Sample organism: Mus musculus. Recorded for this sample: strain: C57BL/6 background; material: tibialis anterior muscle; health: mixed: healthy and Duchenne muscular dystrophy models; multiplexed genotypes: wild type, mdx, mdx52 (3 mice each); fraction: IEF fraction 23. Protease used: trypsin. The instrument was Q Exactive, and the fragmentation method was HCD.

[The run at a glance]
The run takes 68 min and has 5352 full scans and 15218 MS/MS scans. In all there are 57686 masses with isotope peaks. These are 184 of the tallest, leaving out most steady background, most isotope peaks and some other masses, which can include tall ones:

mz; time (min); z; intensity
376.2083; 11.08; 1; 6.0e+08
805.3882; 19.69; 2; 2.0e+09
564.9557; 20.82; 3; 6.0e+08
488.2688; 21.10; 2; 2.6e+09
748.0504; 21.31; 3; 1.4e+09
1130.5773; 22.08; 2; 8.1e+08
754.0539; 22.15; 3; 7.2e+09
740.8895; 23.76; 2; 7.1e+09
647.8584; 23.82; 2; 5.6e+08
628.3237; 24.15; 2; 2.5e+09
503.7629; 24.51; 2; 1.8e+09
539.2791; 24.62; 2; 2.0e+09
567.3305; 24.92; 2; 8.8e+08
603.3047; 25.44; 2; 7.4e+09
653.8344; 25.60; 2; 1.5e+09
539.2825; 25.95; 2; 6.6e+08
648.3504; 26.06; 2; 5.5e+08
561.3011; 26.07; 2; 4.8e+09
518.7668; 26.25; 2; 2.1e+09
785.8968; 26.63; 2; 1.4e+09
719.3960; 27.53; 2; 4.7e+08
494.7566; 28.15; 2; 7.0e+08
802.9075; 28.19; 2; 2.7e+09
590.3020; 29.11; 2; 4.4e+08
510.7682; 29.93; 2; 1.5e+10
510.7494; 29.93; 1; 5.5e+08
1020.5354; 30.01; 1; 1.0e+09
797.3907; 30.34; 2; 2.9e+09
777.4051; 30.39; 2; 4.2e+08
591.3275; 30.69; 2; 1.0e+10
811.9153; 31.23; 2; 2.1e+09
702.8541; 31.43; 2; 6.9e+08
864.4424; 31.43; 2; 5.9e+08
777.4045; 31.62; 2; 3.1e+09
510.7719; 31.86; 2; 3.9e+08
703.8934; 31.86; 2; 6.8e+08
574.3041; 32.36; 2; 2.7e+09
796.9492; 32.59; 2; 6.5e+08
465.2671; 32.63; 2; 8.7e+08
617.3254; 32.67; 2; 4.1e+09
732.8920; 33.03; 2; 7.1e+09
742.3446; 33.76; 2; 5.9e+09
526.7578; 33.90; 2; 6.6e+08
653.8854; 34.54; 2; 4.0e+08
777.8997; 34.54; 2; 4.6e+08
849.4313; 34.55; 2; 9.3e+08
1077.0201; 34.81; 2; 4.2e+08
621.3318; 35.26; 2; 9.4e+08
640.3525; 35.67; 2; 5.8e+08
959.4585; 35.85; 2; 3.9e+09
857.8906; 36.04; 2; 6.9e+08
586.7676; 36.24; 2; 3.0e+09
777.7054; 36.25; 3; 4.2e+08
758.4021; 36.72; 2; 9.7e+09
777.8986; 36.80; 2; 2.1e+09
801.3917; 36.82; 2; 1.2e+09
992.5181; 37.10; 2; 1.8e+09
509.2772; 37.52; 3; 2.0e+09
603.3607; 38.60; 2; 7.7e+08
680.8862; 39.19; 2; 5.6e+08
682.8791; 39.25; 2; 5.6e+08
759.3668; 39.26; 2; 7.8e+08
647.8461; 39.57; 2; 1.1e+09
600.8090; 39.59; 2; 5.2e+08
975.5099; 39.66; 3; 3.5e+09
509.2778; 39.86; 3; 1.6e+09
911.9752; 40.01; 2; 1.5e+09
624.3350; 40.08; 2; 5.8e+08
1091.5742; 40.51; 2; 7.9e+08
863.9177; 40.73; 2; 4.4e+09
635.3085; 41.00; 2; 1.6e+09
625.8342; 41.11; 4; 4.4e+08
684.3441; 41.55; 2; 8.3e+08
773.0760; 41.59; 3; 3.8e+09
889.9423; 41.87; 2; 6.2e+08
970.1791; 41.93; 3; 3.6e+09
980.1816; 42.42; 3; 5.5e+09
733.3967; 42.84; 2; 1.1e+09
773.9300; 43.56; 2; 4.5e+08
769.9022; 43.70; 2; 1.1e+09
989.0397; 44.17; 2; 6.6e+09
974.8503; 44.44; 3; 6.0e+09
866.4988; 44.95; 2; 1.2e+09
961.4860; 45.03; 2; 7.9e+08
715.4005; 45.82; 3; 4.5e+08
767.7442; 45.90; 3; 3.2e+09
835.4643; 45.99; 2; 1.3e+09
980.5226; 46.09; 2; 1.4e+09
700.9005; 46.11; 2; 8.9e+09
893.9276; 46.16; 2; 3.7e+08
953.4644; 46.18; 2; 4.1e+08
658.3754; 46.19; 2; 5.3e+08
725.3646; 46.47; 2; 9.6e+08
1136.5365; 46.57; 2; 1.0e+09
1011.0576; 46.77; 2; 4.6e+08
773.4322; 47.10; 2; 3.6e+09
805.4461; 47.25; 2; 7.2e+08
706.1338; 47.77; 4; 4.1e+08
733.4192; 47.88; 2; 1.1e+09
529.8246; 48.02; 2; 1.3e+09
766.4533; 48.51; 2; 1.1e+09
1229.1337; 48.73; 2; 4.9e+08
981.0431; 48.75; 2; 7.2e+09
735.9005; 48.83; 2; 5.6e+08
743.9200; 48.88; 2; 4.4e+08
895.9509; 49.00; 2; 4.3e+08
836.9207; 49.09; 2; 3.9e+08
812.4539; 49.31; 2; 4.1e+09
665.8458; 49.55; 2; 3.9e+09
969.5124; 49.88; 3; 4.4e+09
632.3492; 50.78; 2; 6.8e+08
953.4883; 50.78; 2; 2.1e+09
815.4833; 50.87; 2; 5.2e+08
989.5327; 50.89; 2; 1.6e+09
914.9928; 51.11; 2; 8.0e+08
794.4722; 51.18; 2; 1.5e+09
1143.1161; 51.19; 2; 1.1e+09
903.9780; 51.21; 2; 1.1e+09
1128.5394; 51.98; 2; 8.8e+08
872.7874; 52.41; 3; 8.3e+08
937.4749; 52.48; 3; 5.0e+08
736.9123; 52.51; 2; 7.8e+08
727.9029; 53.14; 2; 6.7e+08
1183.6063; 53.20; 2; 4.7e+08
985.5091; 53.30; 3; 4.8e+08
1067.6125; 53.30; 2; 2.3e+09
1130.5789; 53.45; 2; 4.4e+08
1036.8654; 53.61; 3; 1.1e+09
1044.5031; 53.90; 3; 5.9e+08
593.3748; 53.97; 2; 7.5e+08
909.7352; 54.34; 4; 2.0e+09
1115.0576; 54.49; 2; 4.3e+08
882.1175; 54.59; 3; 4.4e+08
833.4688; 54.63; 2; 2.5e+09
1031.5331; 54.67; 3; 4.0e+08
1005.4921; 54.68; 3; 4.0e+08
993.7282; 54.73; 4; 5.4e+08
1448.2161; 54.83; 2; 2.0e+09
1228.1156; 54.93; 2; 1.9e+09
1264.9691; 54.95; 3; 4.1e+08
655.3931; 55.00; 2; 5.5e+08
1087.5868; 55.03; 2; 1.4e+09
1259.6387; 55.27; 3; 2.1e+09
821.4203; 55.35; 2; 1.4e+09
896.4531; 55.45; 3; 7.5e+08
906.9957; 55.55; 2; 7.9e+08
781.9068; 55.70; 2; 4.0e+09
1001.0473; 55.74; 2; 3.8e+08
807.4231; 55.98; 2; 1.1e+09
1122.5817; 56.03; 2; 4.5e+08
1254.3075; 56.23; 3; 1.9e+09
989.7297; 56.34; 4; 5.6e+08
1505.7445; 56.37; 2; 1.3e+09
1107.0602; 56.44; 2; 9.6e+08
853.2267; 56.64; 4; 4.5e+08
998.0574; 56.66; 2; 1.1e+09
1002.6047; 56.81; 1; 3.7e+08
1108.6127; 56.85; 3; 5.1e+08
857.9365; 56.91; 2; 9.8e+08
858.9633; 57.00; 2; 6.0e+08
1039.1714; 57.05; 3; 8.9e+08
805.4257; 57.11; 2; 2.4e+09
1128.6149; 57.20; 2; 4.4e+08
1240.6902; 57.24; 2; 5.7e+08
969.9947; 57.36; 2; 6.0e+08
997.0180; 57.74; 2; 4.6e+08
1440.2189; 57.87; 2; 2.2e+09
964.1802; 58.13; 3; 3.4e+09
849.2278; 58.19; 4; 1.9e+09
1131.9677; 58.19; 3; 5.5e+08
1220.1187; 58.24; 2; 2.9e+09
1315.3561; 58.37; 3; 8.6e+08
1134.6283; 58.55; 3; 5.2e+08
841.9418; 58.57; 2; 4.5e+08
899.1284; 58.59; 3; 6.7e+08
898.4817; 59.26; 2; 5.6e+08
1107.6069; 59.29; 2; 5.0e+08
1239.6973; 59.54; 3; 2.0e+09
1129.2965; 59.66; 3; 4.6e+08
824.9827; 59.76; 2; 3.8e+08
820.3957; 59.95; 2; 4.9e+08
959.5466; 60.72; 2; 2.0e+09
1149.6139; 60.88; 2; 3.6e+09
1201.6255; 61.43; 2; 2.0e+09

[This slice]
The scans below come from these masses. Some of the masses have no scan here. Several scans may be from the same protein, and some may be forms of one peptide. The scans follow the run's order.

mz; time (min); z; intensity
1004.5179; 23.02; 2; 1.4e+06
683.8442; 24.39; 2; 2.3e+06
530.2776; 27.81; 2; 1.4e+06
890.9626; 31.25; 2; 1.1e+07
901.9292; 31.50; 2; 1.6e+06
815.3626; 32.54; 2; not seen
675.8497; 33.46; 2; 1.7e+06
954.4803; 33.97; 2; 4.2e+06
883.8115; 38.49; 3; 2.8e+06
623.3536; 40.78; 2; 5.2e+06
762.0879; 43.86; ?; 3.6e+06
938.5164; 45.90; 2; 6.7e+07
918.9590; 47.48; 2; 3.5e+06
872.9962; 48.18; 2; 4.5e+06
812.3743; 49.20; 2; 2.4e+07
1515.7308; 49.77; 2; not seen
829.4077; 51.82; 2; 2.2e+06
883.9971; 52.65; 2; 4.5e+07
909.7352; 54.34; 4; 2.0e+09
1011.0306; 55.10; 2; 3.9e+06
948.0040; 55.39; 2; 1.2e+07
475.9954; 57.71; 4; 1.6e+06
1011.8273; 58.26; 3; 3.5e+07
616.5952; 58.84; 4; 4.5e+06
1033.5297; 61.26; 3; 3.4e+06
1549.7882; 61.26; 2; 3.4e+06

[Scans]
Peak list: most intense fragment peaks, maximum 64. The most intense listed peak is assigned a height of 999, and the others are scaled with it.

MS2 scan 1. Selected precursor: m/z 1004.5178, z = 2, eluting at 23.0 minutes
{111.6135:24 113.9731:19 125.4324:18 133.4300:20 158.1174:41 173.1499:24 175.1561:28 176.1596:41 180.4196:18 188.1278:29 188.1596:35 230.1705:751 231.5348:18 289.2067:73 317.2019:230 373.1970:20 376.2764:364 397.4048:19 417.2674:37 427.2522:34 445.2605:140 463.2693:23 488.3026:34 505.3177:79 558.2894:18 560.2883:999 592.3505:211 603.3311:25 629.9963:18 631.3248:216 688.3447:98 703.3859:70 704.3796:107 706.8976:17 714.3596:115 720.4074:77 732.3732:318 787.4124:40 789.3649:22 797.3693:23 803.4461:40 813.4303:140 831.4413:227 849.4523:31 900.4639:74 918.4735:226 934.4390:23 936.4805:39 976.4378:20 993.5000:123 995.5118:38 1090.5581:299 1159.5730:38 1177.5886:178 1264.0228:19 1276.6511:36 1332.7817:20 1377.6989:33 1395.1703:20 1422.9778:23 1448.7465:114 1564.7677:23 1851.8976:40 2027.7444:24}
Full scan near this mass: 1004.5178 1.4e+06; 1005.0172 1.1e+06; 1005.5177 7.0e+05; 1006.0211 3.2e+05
Matches: {"(tmt)-SQDATVSPGSEQSEK(tmt)": "high, 99%"}
From: Zinc finger C3HC-type protein 1 (Zc3hc1, Q80YV2)
Peak annotations: 230.1705 (whole tag); 289.2067 (a1); 317.2019 (b1); 376.2764 (y1); 417.2674 (a2); 427.2522 (b2-H2O); 445.2605 (b2); 505.3177 (y2); 560.2883 (b3); 592.3505 (y3); 603.3311 (a4); 631.3248 (b4); 703.3859 (y4-NH3); 704.3796 (a5); 714.3596 (b5-H2O); 720.4074 (y4); 732.3732 (b5); 803.4461 (a6); 813.4303 (b6-H2O); 831.4413 (b6); 849.4523 (y5); 900.4639 (b7-H2O); 918.4735 (b7); 936.4805 (y6); 993.5000 (y7); 995.5118 (precursor-H2O++); 1090.5581 (y8); 1159.5730 (b10); 1177.5886 (y9); 1276.6511 (y10); 1377.6989 (y11); 1448.7465 (y12)

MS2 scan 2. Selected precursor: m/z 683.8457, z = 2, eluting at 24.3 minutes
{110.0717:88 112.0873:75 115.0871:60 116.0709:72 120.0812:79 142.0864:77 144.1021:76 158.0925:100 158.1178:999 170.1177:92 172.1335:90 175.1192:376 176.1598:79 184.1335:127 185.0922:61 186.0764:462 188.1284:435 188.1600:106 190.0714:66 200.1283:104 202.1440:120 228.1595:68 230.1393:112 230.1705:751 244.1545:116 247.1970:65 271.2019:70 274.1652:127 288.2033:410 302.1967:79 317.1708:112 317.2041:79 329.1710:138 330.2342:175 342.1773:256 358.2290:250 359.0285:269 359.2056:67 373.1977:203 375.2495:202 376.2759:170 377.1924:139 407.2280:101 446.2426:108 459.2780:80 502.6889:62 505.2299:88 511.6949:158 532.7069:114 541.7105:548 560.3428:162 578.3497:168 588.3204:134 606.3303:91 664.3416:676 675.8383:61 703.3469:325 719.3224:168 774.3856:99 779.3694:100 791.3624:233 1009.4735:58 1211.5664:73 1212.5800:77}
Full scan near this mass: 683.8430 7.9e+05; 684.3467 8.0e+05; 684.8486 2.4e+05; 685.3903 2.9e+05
Matches: {"(tmt)-QTEN(deam)AFSPSR": "high, 99%"}
From: Caldesmon 1 (Cald1, E9QA16)
Peak annotations: 112.0873 (imm. R-NH3); 120.0812 (imm. F); 158.0925 (y1-NH3); 175.1192 (y1); 230.1705 (whole tag); 330.2342 (a1); 342.1773 (y3-NH3); 358.2290 (b1); 359.2056 (y3); 459.2780 (b2); 505.2299 (y9++); 588.3204 (b3); 664.3416 (y6); 703.3469 (b4); 774.3856 (b5); 779.3694 (y7)

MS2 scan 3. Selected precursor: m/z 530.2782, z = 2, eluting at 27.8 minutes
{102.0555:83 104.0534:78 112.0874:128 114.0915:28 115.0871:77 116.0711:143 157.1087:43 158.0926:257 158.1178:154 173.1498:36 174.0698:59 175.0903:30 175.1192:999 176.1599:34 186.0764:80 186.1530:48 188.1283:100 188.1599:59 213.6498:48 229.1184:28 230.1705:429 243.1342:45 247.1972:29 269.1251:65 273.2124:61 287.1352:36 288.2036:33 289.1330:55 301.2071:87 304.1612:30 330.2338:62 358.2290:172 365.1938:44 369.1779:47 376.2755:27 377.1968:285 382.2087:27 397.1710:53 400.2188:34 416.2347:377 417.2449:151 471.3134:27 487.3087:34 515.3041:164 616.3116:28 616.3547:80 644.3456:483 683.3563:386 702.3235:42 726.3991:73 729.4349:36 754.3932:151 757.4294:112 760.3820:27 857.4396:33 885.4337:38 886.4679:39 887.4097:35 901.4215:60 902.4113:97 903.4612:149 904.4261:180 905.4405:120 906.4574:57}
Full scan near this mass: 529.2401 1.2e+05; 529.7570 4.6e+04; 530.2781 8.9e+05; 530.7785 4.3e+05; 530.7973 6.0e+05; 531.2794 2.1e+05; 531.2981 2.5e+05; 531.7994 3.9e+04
Matches: {"(tmt)-QID(-h2o)DAMR": "low, 45%", "(tmt)-QIDD(-h2o)AMR": "low, 45%"}
Same sequence; the site is what is uncertain.
From: AMP deaminase 1 (Ampd1, Q3V1D3)
Peak annotations, assuming the first: 104.0534 (imm. M); 112.0874 (imm. R-NH3); 157.1087 (y1-H2O); 158.0926 (y1-NH3); 175.1192 (y1); 230.1705 (whole tag); 289.1330 (y2-NH3); 330.2338 (a1); 358.2290 (b1); 377.1968 (y3); 397.1710 (int(ID(-h2o)DA)); 471.3134 (b2); 683.3563 (b4); 702.3235 (y6); 726.3991 (a5); 754.3932 (b5); 857.4396 (a6); 885.4337 (b6)

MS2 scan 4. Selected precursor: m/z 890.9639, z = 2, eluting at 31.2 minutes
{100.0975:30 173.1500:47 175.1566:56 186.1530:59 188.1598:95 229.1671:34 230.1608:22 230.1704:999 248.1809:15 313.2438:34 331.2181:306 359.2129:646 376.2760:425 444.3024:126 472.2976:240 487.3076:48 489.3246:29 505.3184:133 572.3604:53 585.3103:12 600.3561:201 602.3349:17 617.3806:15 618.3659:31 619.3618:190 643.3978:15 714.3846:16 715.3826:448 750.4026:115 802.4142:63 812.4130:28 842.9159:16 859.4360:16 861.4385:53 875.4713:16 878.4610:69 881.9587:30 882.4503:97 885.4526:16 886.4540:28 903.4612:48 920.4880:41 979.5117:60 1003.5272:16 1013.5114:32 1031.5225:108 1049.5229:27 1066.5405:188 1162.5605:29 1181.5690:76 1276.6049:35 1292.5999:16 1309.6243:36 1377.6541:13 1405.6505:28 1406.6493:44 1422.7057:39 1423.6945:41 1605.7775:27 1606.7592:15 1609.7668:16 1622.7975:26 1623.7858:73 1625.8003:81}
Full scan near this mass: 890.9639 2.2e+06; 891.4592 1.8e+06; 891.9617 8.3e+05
Matches: {"(tmt)-ELQDSTQMNEK(tmt)": "high, 99%"}
From: Cullin-2 (Cul2, Q9D4H8)
Peak annotations: 230.1704 (whole tag); 331.2181 (a1); 359.2129 (b1); 376.2760 (y1); 444.3024 (a2); 472.2976 (b2); 487.3076 (y2-H2O); 505.3184 (y2); 572.3604 (a3); 600.3561 (b3); 602.3349 (y3-NH3); 619.3618 (y3); 715.3826 (b4); 750.4026 (y4); 802.4142 (b5); 861.4385 (y5-NH3); 875.4713 (a6); 878.4610 (y5); 881.9587 (precursor-H2O++); 882.4503 (precursor-NH3++); 885.4526 (b6-H2O); 903.4612 (b6); 979.5117 (y6); 1003.5272 (a7); 1013.5114 (b7-H2O); 1031.5225 (b7); 1049.5229 (y7-NH3); 1066.5405 (y7); 1162.5605 (b8); 1181.5690 (y8); 1276.6049 (b9); 1292.5999 (y9-NH3); 1309.6243 (y9); 1377.6541 (a10); 1405.6505 (b10); 1406.6493 (b10 isotope); 1422.7057 (y10)

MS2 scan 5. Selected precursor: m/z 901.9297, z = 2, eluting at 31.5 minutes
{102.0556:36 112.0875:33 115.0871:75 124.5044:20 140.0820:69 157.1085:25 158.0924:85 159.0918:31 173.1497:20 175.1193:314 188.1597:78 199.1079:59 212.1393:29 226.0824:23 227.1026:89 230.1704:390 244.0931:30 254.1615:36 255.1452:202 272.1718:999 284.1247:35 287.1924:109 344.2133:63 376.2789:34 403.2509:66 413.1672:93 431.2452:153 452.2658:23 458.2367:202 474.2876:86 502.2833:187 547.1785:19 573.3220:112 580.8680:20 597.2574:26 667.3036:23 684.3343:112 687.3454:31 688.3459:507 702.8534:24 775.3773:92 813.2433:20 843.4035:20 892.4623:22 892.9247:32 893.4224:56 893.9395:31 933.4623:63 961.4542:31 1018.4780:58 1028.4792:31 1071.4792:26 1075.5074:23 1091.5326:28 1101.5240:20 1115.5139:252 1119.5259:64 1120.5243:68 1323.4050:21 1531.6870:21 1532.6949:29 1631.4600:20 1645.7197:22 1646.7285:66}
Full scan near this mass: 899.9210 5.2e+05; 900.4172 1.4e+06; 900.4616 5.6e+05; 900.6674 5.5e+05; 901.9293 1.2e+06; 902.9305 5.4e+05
Matches: {"(tmt)-GGSAADSWGTPEGEPR": "high, 99%"}
From: RIKEN cDNA 2310009B15 gene (2310009B15Rik, A0A0A6YWI4)
Peak annotations: 102.0556 (imm. E); 112.0875 (imm. R-NH3); 157.1085 (y1-H2O); 158.0924 (y1-NH3); 159.0918 (imm. W); 175.1193 (y1); 199.1079 (int(TP)); 227.1026 (int(PE)); 230.1704 (whole tag); 254.1615 (y2-H2O); 255.1452 (y2-NH3); 272.1718 (y2); 284.1247 (int(PEG)); 287.1924 (b1); 344.2133 (b2); 403.2509 (a3); 413.1672 (int(PEGE)); 431.2452 (b3); 458.2367 (y4); 474.2876 (a4); 502.2833 (b4); 573.3220 (b5); 667.3036 (y6-NH3); 684.3343 (y6); 688.3459 (b6); 775.3773 (b7); 892.9247 (precursor-H2O++); 893.4224 (precursor-NH3++); 933.4623 (a8); 961.4542 (b8); 1018.4780 (b9); 1028.4792 (y9); 1091.5326 (a10); 1101.5240 (b10-H2O); 1115.5139 (y10); 1119.5259 (b10); 1120.5243 (b10 isotope); 1531.6870 (b14); 1532.6949 (b14 isotope)

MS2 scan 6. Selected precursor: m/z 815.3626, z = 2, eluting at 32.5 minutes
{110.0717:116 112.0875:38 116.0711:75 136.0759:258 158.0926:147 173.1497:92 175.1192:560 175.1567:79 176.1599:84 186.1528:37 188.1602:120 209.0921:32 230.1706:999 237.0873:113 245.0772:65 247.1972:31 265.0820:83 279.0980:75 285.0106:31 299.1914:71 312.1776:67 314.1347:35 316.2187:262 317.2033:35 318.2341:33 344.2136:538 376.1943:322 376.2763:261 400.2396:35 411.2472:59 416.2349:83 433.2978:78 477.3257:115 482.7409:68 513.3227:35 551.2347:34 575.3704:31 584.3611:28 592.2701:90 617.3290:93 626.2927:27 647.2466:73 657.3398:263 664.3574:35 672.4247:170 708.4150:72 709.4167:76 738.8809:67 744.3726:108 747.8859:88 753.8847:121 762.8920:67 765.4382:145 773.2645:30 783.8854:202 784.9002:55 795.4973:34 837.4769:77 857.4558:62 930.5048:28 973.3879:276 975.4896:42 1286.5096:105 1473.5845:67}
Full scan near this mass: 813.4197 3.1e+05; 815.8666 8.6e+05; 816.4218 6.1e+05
Matches: {"(tmt)-NPTDSLYC(cam)C(cam)DR": "low, 50%"}
From: Reversion-inducing cysteine-rich protein with Kazal motifs (Reck, Q9Z0J1), if the peptide is right
Peak annotations: 112.0875 (imm. R-NH3); 136.0759 (imm. Y); 158.0926 (y1-NH3); 175.1192 (y1); 230.1706 (whole tag); 314.1347 (int(PTD)); 316.2187 (a1); 344.2136 (b1); 657.3398 (b4); 744.3726 (b5); 773.2645 (y5); 857.4558 (b6); 973.3879 (y7); 1286.5096 (y10)

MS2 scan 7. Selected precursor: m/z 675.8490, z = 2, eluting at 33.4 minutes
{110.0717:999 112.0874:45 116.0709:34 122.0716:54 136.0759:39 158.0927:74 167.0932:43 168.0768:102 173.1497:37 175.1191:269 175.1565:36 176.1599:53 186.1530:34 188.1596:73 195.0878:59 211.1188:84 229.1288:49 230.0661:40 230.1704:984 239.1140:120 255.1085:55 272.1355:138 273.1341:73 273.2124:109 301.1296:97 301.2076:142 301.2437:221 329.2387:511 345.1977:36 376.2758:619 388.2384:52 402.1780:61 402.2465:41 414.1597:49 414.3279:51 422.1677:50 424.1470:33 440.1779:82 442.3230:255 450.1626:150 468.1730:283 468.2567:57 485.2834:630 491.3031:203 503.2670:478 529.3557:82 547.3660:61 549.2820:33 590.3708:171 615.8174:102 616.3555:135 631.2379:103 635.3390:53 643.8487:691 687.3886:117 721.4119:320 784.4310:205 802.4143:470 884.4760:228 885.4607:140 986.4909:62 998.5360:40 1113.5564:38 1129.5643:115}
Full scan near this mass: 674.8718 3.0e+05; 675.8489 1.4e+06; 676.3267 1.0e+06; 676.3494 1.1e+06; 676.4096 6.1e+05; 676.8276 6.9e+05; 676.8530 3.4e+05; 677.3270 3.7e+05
Matches: {"(tmt)-ASDLADM(ox)INR": "high, 99%"}
From: DNA ligase 3 (Lig3, P97386)
Peak annotations: 112.0874 (imm. R-NH3); 158.0927 (y1-NH3); 175.1191 (y1); 230.1704 (whole tag); 272.1355 (y2-NH3); 273.2124 (a1); 301.2076 (b1); 388.2384 (b2); 402.2465 (y3); 485.2834 (y4-CH4SO); 503.2670 (b3); 549.2820 (y4); 616.3555 (b4); 643.8487 (precursor-CH4SO++); 687.3886 (b5); 784.4310 (y7-CH4SO); 802.4143 (b6); 986.4909 (y9-CH4SO); 998.5360 (b8-CH4SO)

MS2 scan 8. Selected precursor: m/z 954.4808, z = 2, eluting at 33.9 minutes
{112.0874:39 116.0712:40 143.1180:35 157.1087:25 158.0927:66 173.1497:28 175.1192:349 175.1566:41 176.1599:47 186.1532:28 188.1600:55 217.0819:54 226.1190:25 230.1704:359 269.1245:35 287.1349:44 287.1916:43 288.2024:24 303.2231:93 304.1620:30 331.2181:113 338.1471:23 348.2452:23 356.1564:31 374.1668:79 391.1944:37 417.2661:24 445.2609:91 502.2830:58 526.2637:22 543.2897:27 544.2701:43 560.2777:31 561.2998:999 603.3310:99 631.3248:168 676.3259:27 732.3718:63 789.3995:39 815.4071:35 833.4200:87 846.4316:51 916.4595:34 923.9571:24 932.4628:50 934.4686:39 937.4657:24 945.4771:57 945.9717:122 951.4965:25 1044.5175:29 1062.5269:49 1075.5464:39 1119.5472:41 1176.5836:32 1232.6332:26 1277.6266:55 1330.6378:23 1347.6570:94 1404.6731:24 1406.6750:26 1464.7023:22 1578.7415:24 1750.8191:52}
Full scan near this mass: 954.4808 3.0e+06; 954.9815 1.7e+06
Matches: {"(tmt)-TNGETTTQGLDGLSER": "high, 99%"}
From: Fructose-bisphosphate aldolase A (Aldoa, P05064)
Peak annotations: 112.0874 (imm. R-NH3); 157.1087 (y1-H2O); 158.0927 (y1-NH3); 175.1192 (y1); 217.0819 (int(SE)); 230.1704 (whole tag); 287.1349 (y2-NH3); 303.2231 (a1); 304.1620 (y2); 331.2181 (b1); 374.1668 (y3-NH3); 391.1944 (y3); 417.2661 (a2); 445.2609 (b2); 502.2830 (b3); 543.2897 (y5-H2O); 544.2701 (y5-NH3); 561.2998 (y5); 603.3310 (a4); 631.3248 (b4); 676.3259 (y6); 732.3718 (b5); 815.4071 (b6-H2O); 833.4200 (b6); 846.4316 (y8); 916.4595 (b7-H2O); 934.4686 (b7); 945.4771 (precursor-H2O++); 945.9717 (precursor-NH3++); 1044.5175 (b8-H2O); 1062.5269 (b8); 1075.5464 (y10); 1119.5472 (b9); 1176.5836 (y11); 1232.6332 (b10); 1277.6266 (y12); 1330.6378 (b11-NH3); 1347.6570 (b11); 1404.6731 (b12); 1406.6750 (y13)

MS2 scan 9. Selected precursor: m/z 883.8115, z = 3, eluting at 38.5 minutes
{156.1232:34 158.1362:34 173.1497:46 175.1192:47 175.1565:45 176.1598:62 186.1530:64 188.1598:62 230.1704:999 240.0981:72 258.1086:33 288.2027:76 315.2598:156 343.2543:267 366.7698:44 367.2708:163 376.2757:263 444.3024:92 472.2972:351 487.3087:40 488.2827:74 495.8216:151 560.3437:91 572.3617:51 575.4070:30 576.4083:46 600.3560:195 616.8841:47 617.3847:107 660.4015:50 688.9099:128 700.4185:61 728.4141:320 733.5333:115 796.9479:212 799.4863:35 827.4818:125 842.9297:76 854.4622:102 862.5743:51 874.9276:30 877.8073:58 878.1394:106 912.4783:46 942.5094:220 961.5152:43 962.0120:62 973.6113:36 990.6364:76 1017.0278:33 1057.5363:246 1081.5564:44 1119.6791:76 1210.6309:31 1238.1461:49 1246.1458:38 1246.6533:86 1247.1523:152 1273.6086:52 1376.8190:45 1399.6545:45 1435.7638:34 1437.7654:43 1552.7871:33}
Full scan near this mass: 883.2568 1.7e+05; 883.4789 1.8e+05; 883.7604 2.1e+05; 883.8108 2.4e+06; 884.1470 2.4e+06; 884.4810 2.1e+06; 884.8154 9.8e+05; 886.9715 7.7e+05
Matches: {"(tmt)-LEQQVDDSEGSLEQEK(tmt)K(tmt)": "medium, 75%"}
Peak annotations: 230.1704 (whole tag); 240.0981 (int(EQ-H2O)); 258.1086 (int(EQ)); 315.2598 (a1); 343.2543 (b1); 367.2708 (y2++); 376.2757 (y1); 444.3024 (a2); 472.2972 (b2); 487.3087 (y4-NH3++); 495.8216 (y4++); 560.3437 (y5++); 572.3617 (a3); 600.3560 (b3); 616.8841 (y6++); 660.4015 (y7++); 688.9099 (y8++); 700.4185 (a4); 728.4141 (b4); 733.5333 (y2); 796.9479 (y10++); 799.4863 (a5); 827.4818 (b5); 854.4622 (y11++); 862.5743 (y3); 877.8073 (precursor-H2O+++); 878.1394 (precursor-NH3+++); 942.5094 (b6); 961.5152 (y13++); 962.0120 (y13++ isotope); 973.6113 (y4-NH3); 990.6364 (y4); 1017.0278 (y14-NH3++); 1057.5363 (b7); 1119.6791 (y5); 1273.6086 (b9); 1376.8190 (y8); 1399.6545 (b11-H2O)

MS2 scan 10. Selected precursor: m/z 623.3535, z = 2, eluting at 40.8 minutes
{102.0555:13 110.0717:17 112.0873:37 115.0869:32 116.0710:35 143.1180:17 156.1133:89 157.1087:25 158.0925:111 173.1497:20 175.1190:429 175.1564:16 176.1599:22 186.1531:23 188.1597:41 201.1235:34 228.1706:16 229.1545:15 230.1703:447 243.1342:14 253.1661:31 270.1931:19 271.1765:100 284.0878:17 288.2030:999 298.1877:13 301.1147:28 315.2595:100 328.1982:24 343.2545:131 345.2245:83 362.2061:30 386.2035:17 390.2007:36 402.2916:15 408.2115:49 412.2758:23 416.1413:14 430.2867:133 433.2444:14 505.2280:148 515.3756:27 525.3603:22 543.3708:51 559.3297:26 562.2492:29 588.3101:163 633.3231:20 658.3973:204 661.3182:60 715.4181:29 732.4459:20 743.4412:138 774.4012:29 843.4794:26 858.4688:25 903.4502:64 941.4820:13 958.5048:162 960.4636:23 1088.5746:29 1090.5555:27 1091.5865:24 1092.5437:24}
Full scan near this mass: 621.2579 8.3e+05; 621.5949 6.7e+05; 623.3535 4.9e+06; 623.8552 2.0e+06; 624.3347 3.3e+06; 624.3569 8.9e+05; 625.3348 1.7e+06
Matches: {"(tmt)-ISIDGQDIR": "high, 99%"}
From: Phosphatidylcholine translocator ABCB4 (Abcb4, P21440)
Peak annotations: 112.0873 (imm. R-NH3); 157.1087 (y1-H2O); 158.0925 (y1-NH3); 175.1190 (y1); 201.1235 (int(SI)); 230.1703 (whole tag); 270.1931 (y2-H2O); 271.1765 (y2-NH3); 288.2030 (y2); 301.1147 (int(DGQ)); 315.2595 (a1); 343.2545 (b1); 386.2035 (y3-NH3); 402.2916 (a2); 412.2758 (b2-H2O); 416.1413 (int(DGQD)); 430.2867 (b2); 515.3756 (a3); 525.3603 (b3-H2O); 543.3708 (b3); 588.3101 (y5); 658.3973 (b4); 715.4181 (b5); 843.4794 (b6); 903.4502 (y8); 941.4820 (b7-NH3); 958.5048 (b7)

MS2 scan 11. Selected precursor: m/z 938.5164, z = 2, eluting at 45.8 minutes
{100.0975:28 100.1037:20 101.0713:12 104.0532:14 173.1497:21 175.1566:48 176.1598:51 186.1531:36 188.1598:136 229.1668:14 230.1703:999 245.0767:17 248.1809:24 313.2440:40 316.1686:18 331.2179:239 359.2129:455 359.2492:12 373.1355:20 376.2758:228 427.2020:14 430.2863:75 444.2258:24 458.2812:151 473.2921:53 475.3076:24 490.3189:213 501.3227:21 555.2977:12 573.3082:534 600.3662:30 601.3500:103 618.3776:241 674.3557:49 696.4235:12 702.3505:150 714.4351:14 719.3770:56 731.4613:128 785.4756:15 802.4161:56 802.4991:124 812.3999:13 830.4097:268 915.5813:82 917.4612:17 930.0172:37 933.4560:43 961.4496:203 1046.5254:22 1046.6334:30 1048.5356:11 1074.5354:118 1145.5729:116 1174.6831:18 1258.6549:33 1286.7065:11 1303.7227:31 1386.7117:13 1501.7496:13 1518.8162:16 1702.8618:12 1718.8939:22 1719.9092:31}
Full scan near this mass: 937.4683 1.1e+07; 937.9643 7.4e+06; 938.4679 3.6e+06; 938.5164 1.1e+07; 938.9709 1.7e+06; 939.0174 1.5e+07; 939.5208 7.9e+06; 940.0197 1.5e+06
Matches: {"(tmt)-EVDEQMLAIQNK(tmt)": "high, 99%"}
From: Tubulin beta-6 chain (Tubb6, Q922F4)
Peak annotations: 101.0713 (imm. Q); 104.0532 (imm. M); 230.1703 (whole tag); 245.0767 (int(DE)); 316.1686 (int(MLA)); 331.2179 (a1); 359.2129 (b1); 359.2492 (y1-NH3); 373.1355 (int(DEQ)); 376.2758 (y1); 430.2863 (a2); 444.2258 (int(QMLA)); 458.2812 (b2); 473.2921 (y2-NH3); 490.3189 (y2); 555.2977 (b3-H2O); 573.3082 (b3); 600.3662 (y3-H2O); 601.3500 (y3-NH3); 618.3776 (y3); 674.3557 (a4); 702.3505 (b4); 714.4351 (y4-NH3); 731.4613 (y4); 785.4756 (y5-NH3); 802.4161 (a5); 802.4991 (y5); 812.3999 (b5-H2O); 830.4097 (b5); 915.5813 (y6); 933.4560 (a6); 961.4496 (b6); 1074.5354 (b7); 1145.5729 (b8); 1174.6831 (y8); 1258.6549 (b9); 1286.7065 (y9-NH3); 1303.7227 (y9); 1386.7117 (b10)

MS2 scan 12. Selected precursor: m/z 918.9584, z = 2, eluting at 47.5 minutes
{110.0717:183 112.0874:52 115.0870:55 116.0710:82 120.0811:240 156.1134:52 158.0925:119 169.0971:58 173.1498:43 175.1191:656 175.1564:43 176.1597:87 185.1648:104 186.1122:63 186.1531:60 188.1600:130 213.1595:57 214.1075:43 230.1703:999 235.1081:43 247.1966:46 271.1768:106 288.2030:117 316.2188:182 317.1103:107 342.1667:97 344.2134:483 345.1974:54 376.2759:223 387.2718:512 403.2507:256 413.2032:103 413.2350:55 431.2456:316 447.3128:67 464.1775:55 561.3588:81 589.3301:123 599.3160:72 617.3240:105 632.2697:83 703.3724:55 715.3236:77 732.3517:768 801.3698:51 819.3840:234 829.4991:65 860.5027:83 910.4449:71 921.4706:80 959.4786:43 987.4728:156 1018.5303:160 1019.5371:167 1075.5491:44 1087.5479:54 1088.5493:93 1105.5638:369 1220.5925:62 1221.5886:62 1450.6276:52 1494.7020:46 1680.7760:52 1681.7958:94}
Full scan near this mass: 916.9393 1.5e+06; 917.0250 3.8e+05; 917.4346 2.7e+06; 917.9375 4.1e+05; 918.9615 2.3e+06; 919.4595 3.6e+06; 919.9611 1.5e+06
Matches: {"(tmt)-NSWDSPAFSNDVIR": "high, 99%"}
From: IQ motif and SEC7 domain-containing protein 1 (Iqsec1, Q8R0S2)
Peak annotations: 112.0874 (imm. R-NH3); 120.0811 (imm. F); 158.0925 (y1-NH3); 169.0971 (int(PA)); 175.1191 (y1); 185.1648 (int(VI-CO)); 213.1595 (int(VI)); 230.1703 (whole tag); 235.1081 (int(FS)); 271.1768 (y2-NH3); 288.2030 (y2); 316.2188 (a1); 317.1103 (int(SND)); 344.2134 (b1); 387.2718 (y3); 403.2507 (a2); 413.2350 (b2-H2O); 431.2456 (b2); 464.1775 (int(FSND)); 589.3301 (a3); 599.3160 (b3-H2O); 617.3240 (b3); 632.2697 (int(PAFSND)); 703.3724 (y6); 715.3236 (b4-NH3); 732.3517 (b4); 801.3698 (b5-H2O); 819.3840 (b5); 910.4449 (precursor-NH3++); 921.4706 (y8); 959.4786 (a7); 987.4728 (b7); 1018.5303 (y9); 1019.5371 (y9 isotope); 1087.5479 (y10-H2O); 1105.5638 (y10); 1220.5925 (y11); 1221.5886 (y11 isotope)

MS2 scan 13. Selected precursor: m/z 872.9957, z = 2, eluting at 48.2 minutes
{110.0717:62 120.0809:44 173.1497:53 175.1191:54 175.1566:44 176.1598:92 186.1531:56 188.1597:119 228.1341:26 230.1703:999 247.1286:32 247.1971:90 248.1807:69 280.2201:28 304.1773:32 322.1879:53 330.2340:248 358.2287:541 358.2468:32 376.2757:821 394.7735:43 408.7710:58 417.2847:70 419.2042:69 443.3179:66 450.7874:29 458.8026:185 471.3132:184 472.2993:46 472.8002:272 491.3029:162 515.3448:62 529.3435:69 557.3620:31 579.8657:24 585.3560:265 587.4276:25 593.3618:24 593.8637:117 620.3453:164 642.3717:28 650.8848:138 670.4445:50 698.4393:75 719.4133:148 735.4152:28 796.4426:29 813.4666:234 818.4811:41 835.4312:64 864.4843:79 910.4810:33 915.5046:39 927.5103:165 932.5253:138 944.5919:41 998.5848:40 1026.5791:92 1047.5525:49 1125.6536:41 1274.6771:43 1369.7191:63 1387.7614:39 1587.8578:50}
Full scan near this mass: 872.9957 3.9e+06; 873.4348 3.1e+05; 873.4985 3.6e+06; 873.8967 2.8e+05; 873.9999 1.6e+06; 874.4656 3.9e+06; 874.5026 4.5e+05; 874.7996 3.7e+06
Matches: {"(tmt)-QLNLDNVVEDK(tmt)": "high, 99%"}
From: Origin recognition complex subunit 4 (Orc4, O88708)
Peak annotations: 228.1341 (int(LN)); 230.1703 (whole tag); 330.2340 (a1); 358.2287 (b1); 376.2757 (y1); 443.3179 (a2); 471.3132 (b2); 491.3029 (y2); 557.3620 (a3); 585.3560 (b3); 620.3453 (y3); 670.4445 (a4); 698.4393 (b4); 719.4133 (y4); 796.4426 (b5-NH3); 813.4666 (b5); 818.4811 (y5); 864.4843 (precursor-NH3++); 910.4810 (b6-NH3); 915.5046 (y6-NH3); 927.5103 (b6); 932.5253 (y6); 998.5848 (a7); 1026.5791 (b7); 1047.5525 (y7); 1125.6536 (b8); 1274.6771 (y9); 1369.7191 (b10); 1387.7614 (y10)

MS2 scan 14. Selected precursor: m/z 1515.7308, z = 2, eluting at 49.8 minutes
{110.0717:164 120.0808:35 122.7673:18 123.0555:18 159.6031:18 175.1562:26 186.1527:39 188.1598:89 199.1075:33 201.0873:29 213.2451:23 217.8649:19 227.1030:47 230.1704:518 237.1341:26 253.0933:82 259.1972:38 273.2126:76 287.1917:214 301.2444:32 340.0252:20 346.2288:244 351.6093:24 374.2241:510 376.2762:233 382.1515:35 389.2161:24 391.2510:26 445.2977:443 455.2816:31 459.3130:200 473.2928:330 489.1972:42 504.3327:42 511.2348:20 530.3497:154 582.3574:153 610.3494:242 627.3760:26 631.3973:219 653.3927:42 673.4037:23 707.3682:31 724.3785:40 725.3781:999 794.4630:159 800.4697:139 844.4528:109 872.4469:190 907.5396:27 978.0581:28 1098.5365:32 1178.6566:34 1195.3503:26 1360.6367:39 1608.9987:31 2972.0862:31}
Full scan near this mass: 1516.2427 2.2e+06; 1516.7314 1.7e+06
Matches: {"(tmt)-GSVHDFPEFDANQDAEALYTAM(ox)K(tmt)": "fairly high, 90%"}
From: Annexin A6 (Anxa6, P14824)
Peak annotations: 110.0717 (imm. H); 120.0808 (imm. F); 199.1075 (int(PE-CO)); 201.0873 (int(AE)); 227.1030 (int(PE)); 230.1704 (whole tag); 237.1341 (int(VH)); 253.0933 (int(HD)); 259.1972 (a1); 287.1917 (b1); 346.2288 (a2); 374.2241 (b2); 376.2762 (y1); 445.2977 (a3); 455.2816 (b3-H2O); 459.3130 (y2-CH4SO); 473.2928 (b3); 489.1972 (int(DFPE)); 530.3497 (y3-CH4SO); 582.3574 (a4); 610.3494 (b4); 631.3973 (y4-CH4SO); 707.3682 (b5-H2O); 725.3781 (b5); 794.4630 (y5-CH4SO); 844.4528 (a6); 872.4469 (b6); 907.5396 (y6-CH4SO); 1098.5365 (b8); 1178.6566 (y9-CH4SO); 1360.6367 (b10)

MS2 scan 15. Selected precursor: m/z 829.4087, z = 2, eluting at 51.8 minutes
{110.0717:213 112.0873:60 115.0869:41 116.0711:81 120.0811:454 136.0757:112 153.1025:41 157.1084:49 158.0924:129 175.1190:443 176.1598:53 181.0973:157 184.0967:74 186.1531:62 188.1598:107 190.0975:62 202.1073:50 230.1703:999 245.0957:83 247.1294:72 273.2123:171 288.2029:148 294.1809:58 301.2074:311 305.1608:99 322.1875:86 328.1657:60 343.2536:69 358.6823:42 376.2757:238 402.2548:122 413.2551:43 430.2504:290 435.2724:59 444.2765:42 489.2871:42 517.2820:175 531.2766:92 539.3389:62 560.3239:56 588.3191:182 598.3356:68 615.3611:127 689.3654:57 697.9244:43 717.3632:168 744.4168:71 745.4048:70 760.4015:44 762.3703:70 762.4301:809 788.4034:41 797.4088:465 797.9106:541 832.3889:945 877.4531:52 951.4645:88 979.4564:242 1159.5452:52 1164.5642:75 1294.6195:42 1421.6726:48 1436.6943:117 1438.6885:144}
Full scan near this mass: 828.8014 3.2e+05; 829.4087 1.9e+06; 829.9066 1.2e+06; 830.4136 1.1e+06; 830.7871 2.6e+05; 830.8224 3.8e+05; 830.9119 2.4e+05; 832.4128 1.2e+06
Matches: {"(tmt)-AESAEDFPM(ox)LFR": "high, 99%"}
From: Acetyl-CoA carboxylase 2 (Acacb, E9Q4Z2)
Peak annotations: 112.0873 (imm. R-NH3); 120.0811 (imm. F); 157.1084 (y1-H2O); 158.0924 (y1-NH3); 175.1190 (y1); 230.1703 (whole tag); 273.2123 (a1); 301.2074 (b1); 305.1608 (y2-NH3); 322.1875 (y2); 402.2548 (a2); 430.2504 (b2); 435.2724 (y3); 489.2871 (a3); 517.2820 (b3); 560.3239 (a4); 588.3191 (b4); 615.3611 (y5-CH4SO); 689.3654 (a5); 717.3632 (b5); 762.4301 (y6-CH4SO); 797.4088 (precursor-CH4SO++); 797.9106 (precursor-CH4SO++ isotope); 832.3889 (b6); 877.4531 (y7-CH4SO); 951.4645 (a7); 979.4564 (b7); 1159.5452 (b9-CH4SO); 1164.5642 (y10-CH4SO)

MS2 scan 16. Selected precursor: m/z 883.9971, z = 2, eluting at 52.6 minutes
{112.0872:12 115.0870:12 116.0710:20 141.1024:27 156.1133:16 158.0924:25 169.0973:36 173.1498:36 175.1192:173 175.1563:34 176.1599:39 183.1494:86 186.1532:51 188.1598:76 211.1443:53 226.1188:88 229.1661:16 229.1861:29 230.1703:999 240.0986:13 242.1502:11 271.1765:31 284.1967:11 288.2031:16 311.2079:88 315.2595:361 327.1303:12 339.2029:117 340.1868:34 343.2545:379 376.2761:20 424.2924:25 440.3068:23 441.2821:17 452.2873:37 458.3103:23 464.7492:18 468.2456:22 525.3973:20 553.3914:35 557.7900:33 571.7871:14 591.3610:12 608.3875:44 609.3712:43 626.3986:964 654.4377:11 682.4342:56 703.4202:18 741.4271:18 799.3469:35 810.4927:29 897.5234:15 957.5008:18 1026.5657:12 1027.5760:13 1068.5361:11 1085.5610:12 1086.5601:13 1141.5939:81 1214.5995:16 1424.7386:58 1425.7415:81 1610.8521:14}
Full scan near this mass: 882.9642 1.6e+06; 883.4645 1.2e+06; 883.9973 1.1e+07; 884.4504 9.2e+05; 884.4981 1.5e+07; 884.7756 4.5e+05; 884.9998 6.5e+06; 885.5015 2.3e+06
Matches: {"(tmt)-LPLEQSEDPAGLIR": "high, 99%"}
From: Peptide-N(4)-(N-acetyl-beta-glucosaminyl)asparagine amidase (Ngly1, Q9JI78)
Peak annotations: 112.0872 (imm. R-NH3); 141.1024 (int(PA-CO)); 158.0924 (y1-NH3); 169.0973 (int(PA)); 175.1192 (y1); 183.1494 (int(PL-CO)); 211.1443 (int(PL)); 226.1188 (int(PAG)); 230.1703 (whole tag); 242.1502 (int(AGL)); 271.1765 (y2-NH3); 284.1967 (int(GLI)); 288.2031 (y2); 315.2595 (a1); 339.2029 (int(PAGL)); 340.1868 (int(PLE)); 343.2545 (b1); 440.3068 (b2); 441.2821 (y4-NH3); 452.2873 (int(PAGLI)); 458.3103 (y4); 468.2456 (int(PLEQ)); 525.3973 (a3); 553.3914 (b3); 609.3712 (y6-NH3); 626.3986 (y6); 654.4377 (a4); 682.4342 (b4); 741.4271 (y7); 810.4927 (b5); 897.5234 (b6); 957.5008 (y9); 1026.5657 (b7); 1027.5760 (b7 isotope); 1068.5361 (y10-NH3); 1085.5610 (y10); 1086.5601 (y10 isotope); 1141.5939 (b8); 1214.5995 (y11); 1424.7386 (y13); 1425.7415 (y13 isotope)

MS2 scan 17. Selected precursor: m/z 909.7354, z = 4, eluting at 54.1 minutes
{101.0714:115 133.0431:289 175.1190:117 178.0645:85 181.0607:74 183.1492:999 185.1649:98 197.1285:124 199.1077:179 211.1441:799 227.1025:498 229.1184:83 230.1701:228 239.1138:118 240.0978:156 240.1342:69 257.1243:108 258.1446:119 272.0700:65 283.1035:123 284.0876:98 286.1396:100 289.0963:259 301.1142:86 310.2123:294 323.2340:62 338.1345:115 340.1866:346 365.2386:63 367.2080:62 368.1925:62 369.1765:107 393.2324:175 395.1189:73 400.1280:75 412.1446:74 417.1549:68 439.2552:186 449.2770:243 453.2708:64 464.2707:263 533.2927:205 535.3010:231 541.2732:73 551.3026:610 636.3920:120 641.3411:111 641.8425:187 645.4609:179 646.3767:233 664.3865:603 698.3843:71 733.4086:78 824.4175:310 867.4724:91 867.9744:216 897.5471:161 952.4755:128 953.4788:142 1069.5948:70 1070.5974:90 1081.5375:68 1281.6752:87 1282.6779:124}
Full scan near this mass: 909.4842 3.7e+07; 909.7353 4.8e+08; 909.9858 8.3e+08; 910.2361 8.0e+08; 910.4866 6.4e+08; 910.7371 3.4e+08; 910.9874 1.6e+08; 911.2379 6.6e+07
Matches: {"(tmt)-YASIC(cam)QQN(deam)GIVPIVEPEILPDGDHDLK(tmt)R": "medium, 80%", "(tmt)-YASIC(cam)QQ(deam)NGIVPIVEPEILPDGDHDLK(tmt)R": "very low, 5%"}
Same sequence; the site is what is uncertain.
From: Fructose-bisphosphate aldolase A (Aldoa, P05064) (or a close relative)
Peak annotations, assuming the first: 101.0714 (imm. Q); 133.0431 (imm. C(cam)); 175.1190 (y1); 230.1701 (whole tag); 286.1396 (int(N(deam)GI)); 301.1142 (int(QN(deam)G)); 310.2123 (int(IVP)); 323.2340 (y3++); 340.1866 (int(PEI)); 365.2386 (a1); 393.2324 (b1); 417.1549 (int(C(cam)QQ)); 439.2552 (int(PIVE)); 449.2770 (y5++); 453.2708 (int(PEIL)); 464.2707 (b2); 533.2927 (b3-H2O); 535.3010 (y7++); 551.3026 (b3); 636.3920 (a4); 641.3411 (y9++); 645.4609 (y3); 646.3767 (b4-H2O); 664.3865 (b4); 824.4175 (b5); 867.4724 (y13++); 897.5471 (y5); 952.4755 (b6); 953.4788 (b6 isotope); 1069.5948 (y7); 1070.5974 (y7 isotope); 1281.6752 (y9); 1282.6779 (y9 isotope)

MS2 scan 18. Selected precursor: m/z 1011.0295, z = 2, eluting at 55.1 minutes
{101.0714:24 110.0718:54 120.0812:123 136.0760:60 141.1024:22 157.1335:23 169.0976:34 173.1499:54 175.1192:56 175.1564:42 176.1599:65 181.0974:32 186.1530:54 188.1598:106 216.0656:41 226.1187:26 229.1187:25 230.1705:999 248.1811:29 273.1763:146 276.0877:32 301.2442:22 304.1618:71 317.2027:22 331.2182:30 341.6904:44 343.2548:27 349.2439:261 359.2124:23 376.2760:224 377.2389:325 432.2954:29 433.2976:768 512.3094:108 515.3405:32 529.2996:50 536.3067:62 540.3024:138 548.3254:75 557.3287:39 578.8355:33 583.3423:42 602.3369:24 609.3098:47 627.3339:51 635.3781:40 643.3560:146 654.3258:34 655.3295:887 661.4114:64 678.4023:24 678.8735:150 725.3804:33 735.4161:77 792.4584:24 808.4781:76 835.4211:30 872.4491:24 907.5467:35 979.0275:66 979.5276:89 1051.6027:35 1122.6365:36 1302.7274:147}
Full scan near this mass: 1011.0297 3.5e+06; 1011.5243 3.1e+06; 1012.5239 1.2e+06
Matches: {"(tmt)-FYDPM(ox)AGSVFLDGK(tmt)": "high, 99%"}
From: ATP-dependent translocase ABCB1 (Abcb1a, P21447) (or a close relative)
Peak annotations: 120.0812 (imm. F); 136.0760 (imm. Y); 229.1187 (int(LD)); 230.1705 (whole tag); 349.2439 (a1); 376.2760 (y1); 377.2389 (b1); 433.2976 (y2); 512.3094 (a2); 540.3024 (b2); 548.3254 (y3); 627.3339 (a3); 655.3295 (b3); 661.4114 (y4); 808.4781 (y5); 835.4211 (b5-CH4SO); 907.5467 (y6); 979.0275 (precursor-CH4SO++); 979.5276 (precursor-CH4SO++ isotope); 1051.6027 (y8); 1122.6365 (y9); 1302.7274 (y11-CH4SO)

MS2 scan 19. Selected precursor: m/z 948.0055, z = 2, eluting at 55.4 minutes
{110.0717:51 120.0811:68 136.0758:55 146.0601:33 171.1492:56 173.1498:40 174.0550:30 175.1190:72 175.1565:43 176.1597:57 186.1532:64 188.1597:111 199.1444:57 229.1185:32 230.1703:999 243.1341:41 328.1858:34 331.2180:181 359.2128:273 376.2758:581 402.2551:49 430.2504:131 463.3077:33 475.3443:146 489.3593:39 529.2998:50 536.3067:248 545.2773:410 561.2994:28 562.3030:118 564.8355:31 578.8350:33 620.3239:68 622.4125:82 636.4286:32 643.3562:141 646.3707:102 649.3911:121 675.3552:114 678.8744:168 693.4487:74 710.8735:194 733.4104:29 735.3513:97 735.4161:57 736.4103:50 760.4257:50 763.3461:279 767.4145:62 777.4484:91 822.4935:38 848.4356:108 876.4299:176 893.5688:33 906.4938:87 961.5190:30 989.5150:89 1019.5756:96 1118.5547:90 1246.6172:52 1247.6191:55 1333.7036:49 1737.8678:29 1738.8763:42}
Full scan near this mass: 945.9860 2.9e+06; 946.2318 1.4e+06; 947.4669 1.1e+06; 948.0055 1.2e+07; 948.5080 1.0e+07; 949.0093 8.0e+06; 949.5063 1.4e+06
Matches: {"(tmt)-EADW(diox)ILEQLC(cam)K(tmt)": "fairly high, 90%"}
From: Alpha-ketoglutarate-dependent dioxygenase alkB homolog 3 (Alkbh3, Q8K1E6)
Peak annotations: 230.1703 (whole tag); 243.1341 (int(LE)); 331.2180 (a1); 359.2128 (b1); 376.2758 (y1); 402.2551 (a2); 430.2504 (b2); 536.3067 (y2); 545.2773 (b3); 649.3911 (y3); 735.3513 (a4); 760.4257 (y4-NH3); 763.3461 (b4); 777.4484 (y4); 848.4356 (a5); 876.4299 (b5); 906.4938 (y5); 961.5190 (a6); 989.5150 (b6); 1019.5756 (y6); 1118.5547 (b7); 1246.6172 (b8); 1247.6191 (b8 isotope); 1333.7036 (y8-NH3)

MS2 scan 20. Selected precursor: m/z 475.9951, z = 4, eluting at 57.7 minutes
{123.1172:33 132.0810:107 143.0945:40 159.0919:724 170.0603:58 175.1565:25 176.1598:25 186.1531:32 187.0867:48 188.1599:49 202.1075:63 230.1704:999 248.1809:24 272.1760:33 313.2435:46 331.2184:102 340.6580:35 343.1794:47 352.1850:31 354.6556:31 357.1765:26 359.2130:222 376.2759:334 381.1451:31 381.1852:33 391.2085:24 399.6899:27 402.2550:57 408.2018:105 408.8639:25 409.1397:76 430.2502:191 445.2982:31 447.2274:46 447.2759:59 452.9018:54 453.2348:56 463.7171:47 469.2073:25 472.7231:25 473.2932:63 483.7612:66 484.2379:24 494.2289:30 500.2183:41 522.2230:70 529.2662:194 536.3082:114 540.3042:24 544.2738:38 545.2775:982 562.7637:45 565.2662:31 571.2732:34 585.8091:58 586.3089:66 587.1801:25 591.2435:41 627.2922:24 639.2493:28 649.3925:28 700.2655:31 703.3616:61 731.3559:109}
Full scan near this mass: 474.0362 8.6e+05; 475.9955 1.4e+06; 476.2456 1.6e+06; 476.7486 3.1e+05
Compared with scan 19, the neutral mass is about 5.95 Da heavier. Recurring here: scan 19's b1, b2, b3, y1, y2 and y3.
Matches: {"(tmt)-EADWILEQLC(cam)K(tmt) plus a calcium ion in place of two protons (+37.947 Da), site not determined": "fairly high, 90%"}
From: Alpha-ketoglutarate-dependent dioxygenase alkB homolog 3 (Alkbh3, Q8K1E6)
Peak annotations: 159.0919 (imm. W); 230.1704 (whole tag); 331.2184 (a1); 359.2130 (b1); 376.2759 (y1); 402.2550 (a2); 409.1397 (int(LE(ca)Q)); 430.2502 (b2); 463.7171 (y5-H2O++); 472.7231 (y5++); 522.2230 (int(ILE(ca)Q)); 529.2662 (y6++); 536.3082 (y2); 545.2775 (b3); 585.8091 (y7++); 586.3089 (y7++ isotope); 649.3925 (y3); 703.3616 (a4); 731.3559 (b4)

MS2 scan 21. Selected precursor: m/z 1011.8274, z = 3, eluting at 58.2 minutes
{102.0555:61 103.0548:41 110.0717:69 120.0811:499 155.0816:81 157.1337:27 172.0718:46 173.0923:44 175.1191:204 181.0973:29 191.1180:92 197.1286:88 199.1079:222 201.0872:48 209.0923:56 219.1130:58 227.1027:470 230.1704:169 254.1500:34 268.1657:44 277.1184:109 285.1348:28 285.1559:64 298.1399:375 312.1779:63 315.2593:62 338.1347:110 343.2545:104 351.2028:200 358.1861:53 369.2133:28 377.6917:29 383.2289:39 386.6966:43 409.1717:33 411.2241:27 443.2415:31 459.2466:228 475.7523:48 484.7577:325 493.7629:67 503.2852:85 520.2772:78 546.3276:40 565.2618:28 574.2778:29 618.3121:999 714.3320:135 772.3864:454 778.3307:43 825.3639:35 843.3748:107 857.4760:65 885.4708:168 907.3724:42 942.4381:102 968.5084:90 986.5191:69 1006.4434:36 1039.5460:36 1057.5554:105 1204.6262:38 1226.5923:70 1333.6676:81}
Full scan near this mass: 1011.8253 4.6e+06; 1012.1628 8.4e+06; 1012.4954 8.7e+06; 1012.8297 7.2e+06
Matches: {"(tmt)-IC(cam)DPGLTAFEPEALGNLVEGM(ox)DFHR": "high, 99%"}
From: Calcium/calmodulin-dependent protein kinase type II subunit delta (Camk2d, Q6PHZ2)
Peak annotations: 102.0555 (imm. E); 110.0717 (imm. H); 120.0811 (imm. F); 155.0816 (int(PG)); 172.0718 (int(GN)); 173.0923 (int(TA)); 175.1191 (y1); 191.1180 (int(AF-CO)); 199.1079 (int(EP-CO)); 201.0872 (int(EA)); 209.0923 (int(EP-H2O)); 219.1130 (int(AF)); 227.1027 (int(EP)); 230.1704 (whole tag); 268.1657 (int(PGL)); 277.1184 (int(FE)); 285.1348 (int(FH)); 285.1559 (int(LGN)); 298.1399 (int(PEA)); 312.1779 (y2); 315.2593 (a1); 343.2545 (b1); 369.2133 (int(PGLT)); 411.2241 (int(PEAL)); 459.2466 (y3); 503.2852 (b2); 574.2778 (y4); 618.3121 (b3); 714.3320 (y6-CH4SO); 772.3864 (b5); 778.3307 (y6); 843.3748 (y7-CH4SO); 857.4760 (a6); 885.4708 (b6); 907.3724 (y7); 942.4381 (y8-CH4SO); 968.5084 (b7-H2O); 986.5191 (b7); 1006.4434 (y8); 1039.5460 (b8-H2O); 1057.5554 (b8); 1204.6262 (b9); 1226.5923 (y11-CH4SO); 1333.6676 (b10)

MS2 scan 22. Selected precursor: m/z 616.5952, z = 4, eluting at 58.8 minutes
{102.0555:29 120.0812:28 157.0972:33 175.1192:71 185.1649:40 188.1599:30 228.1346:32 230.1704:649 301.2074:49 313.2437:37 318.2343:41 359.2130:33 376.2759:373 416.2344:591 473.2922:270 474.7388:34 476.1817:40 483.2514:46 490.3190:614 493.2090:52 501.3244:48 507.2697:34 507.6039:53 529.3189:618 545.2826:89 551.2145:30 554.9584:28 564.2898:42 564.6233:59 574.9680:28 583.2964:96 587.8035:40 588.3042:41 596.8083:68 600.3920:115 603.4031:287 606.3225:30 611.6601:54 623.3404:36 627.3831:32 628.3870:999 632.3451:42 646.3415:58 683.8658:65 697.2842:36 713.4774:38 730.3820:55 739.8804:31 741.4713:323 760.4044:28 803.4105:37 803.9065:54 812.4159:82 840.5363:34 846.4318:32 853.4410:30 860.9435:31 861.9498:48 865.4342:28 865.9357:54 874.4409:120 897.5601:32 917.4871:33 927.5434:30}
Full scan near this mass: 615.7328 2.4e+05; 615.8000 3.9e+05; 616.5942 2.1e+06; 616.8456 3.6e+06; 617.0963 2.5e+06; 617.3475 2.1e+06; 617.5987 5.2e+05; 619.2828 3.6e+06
Matches: {"(tmt)-ADLVIVGAEGVVENGGIINK(tmt) with a calcium ion in place of two protons (+37.947 Da) (unlocalised)": "fairly high, 90%"}
From: Translation initiation factor eIF2B subunit alpha (Eif2b1, Q99LC8)
Peak annotations: 102.0555 (imm. E); 157.0972 (int(VG)); 228.1346 (int(IN)); 230.1704 (whole tag); 301.2074 (b1); 376.2759 (y1); 416.2344 (b2); 473.2922 (y2-NH3); 490.3190 (y2); 501.3244 (a3); 529.3189 (b3); 600.3920 (a4); 603.4031 (y3); 628.3870 (b4); 713.4774 (a5); 741.4713 (b5); 803.4105 (y14-H2O++); 803.9065 (y14-NH3++); 812.4159 (y14++); 840.5363 (b6); 853.4410 (y15-NH3++); 861.9498 (y15++); 897.5601 (b7); 927.5434 (y7-NH3)

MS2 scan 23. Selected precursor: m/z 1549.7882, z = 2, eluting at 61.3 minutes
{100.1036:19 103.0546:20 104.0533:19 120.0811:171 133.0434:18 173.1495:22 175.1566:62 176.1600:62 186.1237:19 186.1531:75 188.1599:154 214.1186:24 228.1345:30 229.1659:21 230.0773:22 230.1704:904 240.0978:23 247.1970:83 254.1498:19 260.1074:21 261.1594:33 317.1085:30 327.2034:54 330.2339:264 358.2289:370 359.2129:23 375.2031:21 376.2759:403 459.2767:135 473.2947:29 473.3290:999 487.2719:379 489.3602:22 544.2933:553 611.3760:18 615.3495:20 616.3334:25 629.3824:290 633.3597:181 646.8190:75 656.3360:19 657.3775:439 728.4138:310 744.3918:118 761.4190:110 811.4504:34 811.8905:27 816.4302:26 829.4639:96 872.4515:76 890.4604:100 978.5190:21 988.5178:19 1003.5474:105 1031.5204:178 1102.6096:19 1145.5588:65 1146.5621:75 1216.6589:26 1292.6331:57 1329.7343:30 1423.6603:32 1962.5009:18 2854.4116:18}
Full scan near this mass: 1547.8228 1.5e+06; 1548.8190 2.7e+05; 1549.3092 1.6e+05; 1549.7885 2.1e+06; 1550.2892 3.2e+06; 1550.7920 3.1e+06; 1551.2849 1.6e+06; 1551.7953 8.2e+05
Matches: {"(tmt)-QEGIATSDNFMQAFLNVLEQC(cam)PK(tmt)": "high, 99%"}
From: Eukaryotic translation initiation factor 4 gamma 2 (Eif4g2, Q62448)
Peak annotations: 104.0533 (imm. M); 120.0811 (imm. F); 133.0434 (imm. C(cam)); 186.1237 (int(NV-CO)); 214.1186 (int(NV)); 228.1345 (int(LN)); 230.0773 (int(DN)); 230.1704 (whole tag); 260.1074 (int(MQ)); 261.1594 (int(FL)); 317.1085 (int(SDN)); 327.2034 (int(LNV)); 330.2339 (a1); 358.2289 (b1); 375.2031 (int(FLN)); 376.2759 (y1); 459.2767 (a2); 473.3290 (y2); 487.2719 (b2); 544.2933 (b3); 615.3495 (y3-H2O); 616.3334 (y3-NH3); 629.3824 (a4); 633.3597 (y3); 657.3775 (b4); 728.4138 (b5); 744.3918 (y4-NH3); 761.4190 (y4); 811.4504 (b6-H2O); 829.4639 (b6); 872.4515 (y5-H2O); 890.4604 (y5); 1003.5474 (y6); 1031.5204 (b8); 1102.6096 (y7); 1145.5588 (b9); 1146.5621 (b9 isotope); 1216.6589 (y8); 1292.6331 (b10); 1329.7343 (y9)

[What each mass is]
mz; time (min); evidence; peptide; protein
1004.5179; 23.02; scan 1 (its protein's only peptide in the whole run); (tmt)-SQDATVSPGSEQSEK(tmt); Zc3hc1 (rests on one peptide)
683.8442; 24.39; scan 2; (tmt)-QTEN(deam)AFSPSR; Cald1
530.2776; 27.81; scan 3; (tmt)-QID(-h2o)DAMR (site uncertain); Ampd1
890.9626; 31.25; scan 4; (tmt)-ELQDSTQMNEK(tmt); Cul2
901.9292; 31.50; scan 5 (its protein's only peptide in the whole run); (tmt)-GGSAADSWGTPEGEPR; RIKEN cDNA 2310009B15 gene (A0A0A6YWI4) (rests on one peptide)
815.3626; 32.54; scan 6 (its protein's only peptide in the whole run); (tmt)-NPTDSLYC(cam)C(cam)DR (only a guess); Reck, if the peptide is right (rests on one peptide)
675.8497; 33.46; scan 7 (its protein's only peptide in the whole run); (tmt)-ASDLADM(ox)INR; Lig3 (rests on one peptide)
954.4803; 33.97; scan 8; (tmt)-TNGETTTQGLDGLSER; Aldoa
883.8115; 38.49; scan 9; (tmt)-LEQQVDDSEGSLEQEK(tmt)K(tmt) (uncertain); -
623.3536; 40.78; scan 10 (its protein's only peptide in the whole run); (tmt)-ISIDGQDIR; Abcb4 (rests on one peptide)
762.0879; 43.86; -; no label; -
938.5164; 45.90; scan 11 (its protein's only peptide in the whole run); (tmt)-EVDEQMLAIQNK(tmt); Tubb6 (rests on one peptide)
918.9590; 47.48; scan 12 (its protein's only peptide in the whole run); (tmt)-NSWDSPAFSNDVIR; Iqsec1 (rests on one peptide)
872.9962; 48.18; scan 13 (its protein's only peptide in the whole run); (tmt)-QLNLDNVVEDK(tmt); Orc4 (rests on one peptide)
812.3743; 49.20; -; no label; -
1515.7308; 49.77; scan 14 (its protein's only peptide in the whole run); (tmt)-GSVHDFPEFDANQDAEALYTAM(ox)K(tmt); Anxa6 (rests on one peptide)
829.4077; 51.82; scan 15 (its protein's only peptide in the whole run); (tmt)-AESAEDFPM(ox)LFR; Acacb (rests on one peptide)
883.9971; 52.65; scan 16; (tmt)-LPLEQSEDPAGLIR; Ngly1
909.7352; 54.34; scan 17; (tmt)-YASIC(cam)QQN(deam)GIVPIVEPEILPDGDHDLK(tmt)R (site uncertain); Aldoa (or a close relative)
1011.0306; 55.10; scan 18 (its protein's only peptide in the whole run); (tmt)-FYDPM(ox)AGSVFLDGK(tmt); Abcb1a (or a close relative) (rests on one peptide)
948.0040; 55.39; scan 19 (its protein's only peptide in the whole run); (tmt)-EADW(diox)ILEQLC(cam)K(tmt); Alkbh3 (rests on one peptide)
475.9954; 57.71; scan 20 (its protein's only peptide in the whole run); (tmt)-EADWILEQLC(cam)K(tmt) with a calcium ion in place of two protons (+37.947 Da); the site is not settled; Alkbh3 (rests on one peptide)
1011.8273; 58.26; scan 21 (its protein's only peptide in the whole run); (tmt)-IC(cam)DPGLTAFEPEALGNLVEGM(ox)DFHR; Camk2d (rests on one peptide)
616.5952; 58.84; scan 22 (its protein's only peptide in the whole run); (tmt)-ADLVIVGAEGVVENGGIINK(tmt) plus a calcium ion in place of two protons (+37.947 Da), site not determined; Eif2b1 (rests on one peptide)
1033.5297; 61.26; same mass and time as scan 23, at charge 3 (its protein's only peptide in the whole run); (tmt)-QEGIATSDNFMQAFLNVLEQC(cam)PK(tmt); Eif4g2 (rests on one peptide)
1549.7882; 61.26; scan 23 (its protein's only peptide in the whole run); (tmt)-QEGIATSDNFMQAFLNVLEQC(cam)PK(tmt); Eif4g2 (rests on one peptide)

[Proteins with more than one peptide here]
- Scans 8 and 17: 2 peptides of Fructose-bisphosphate aldolase A (Aldoa, P05064). These scans cover residues 119-134 and 174-201 of its 364 residues. 1 of the peptides could also come from a close relative.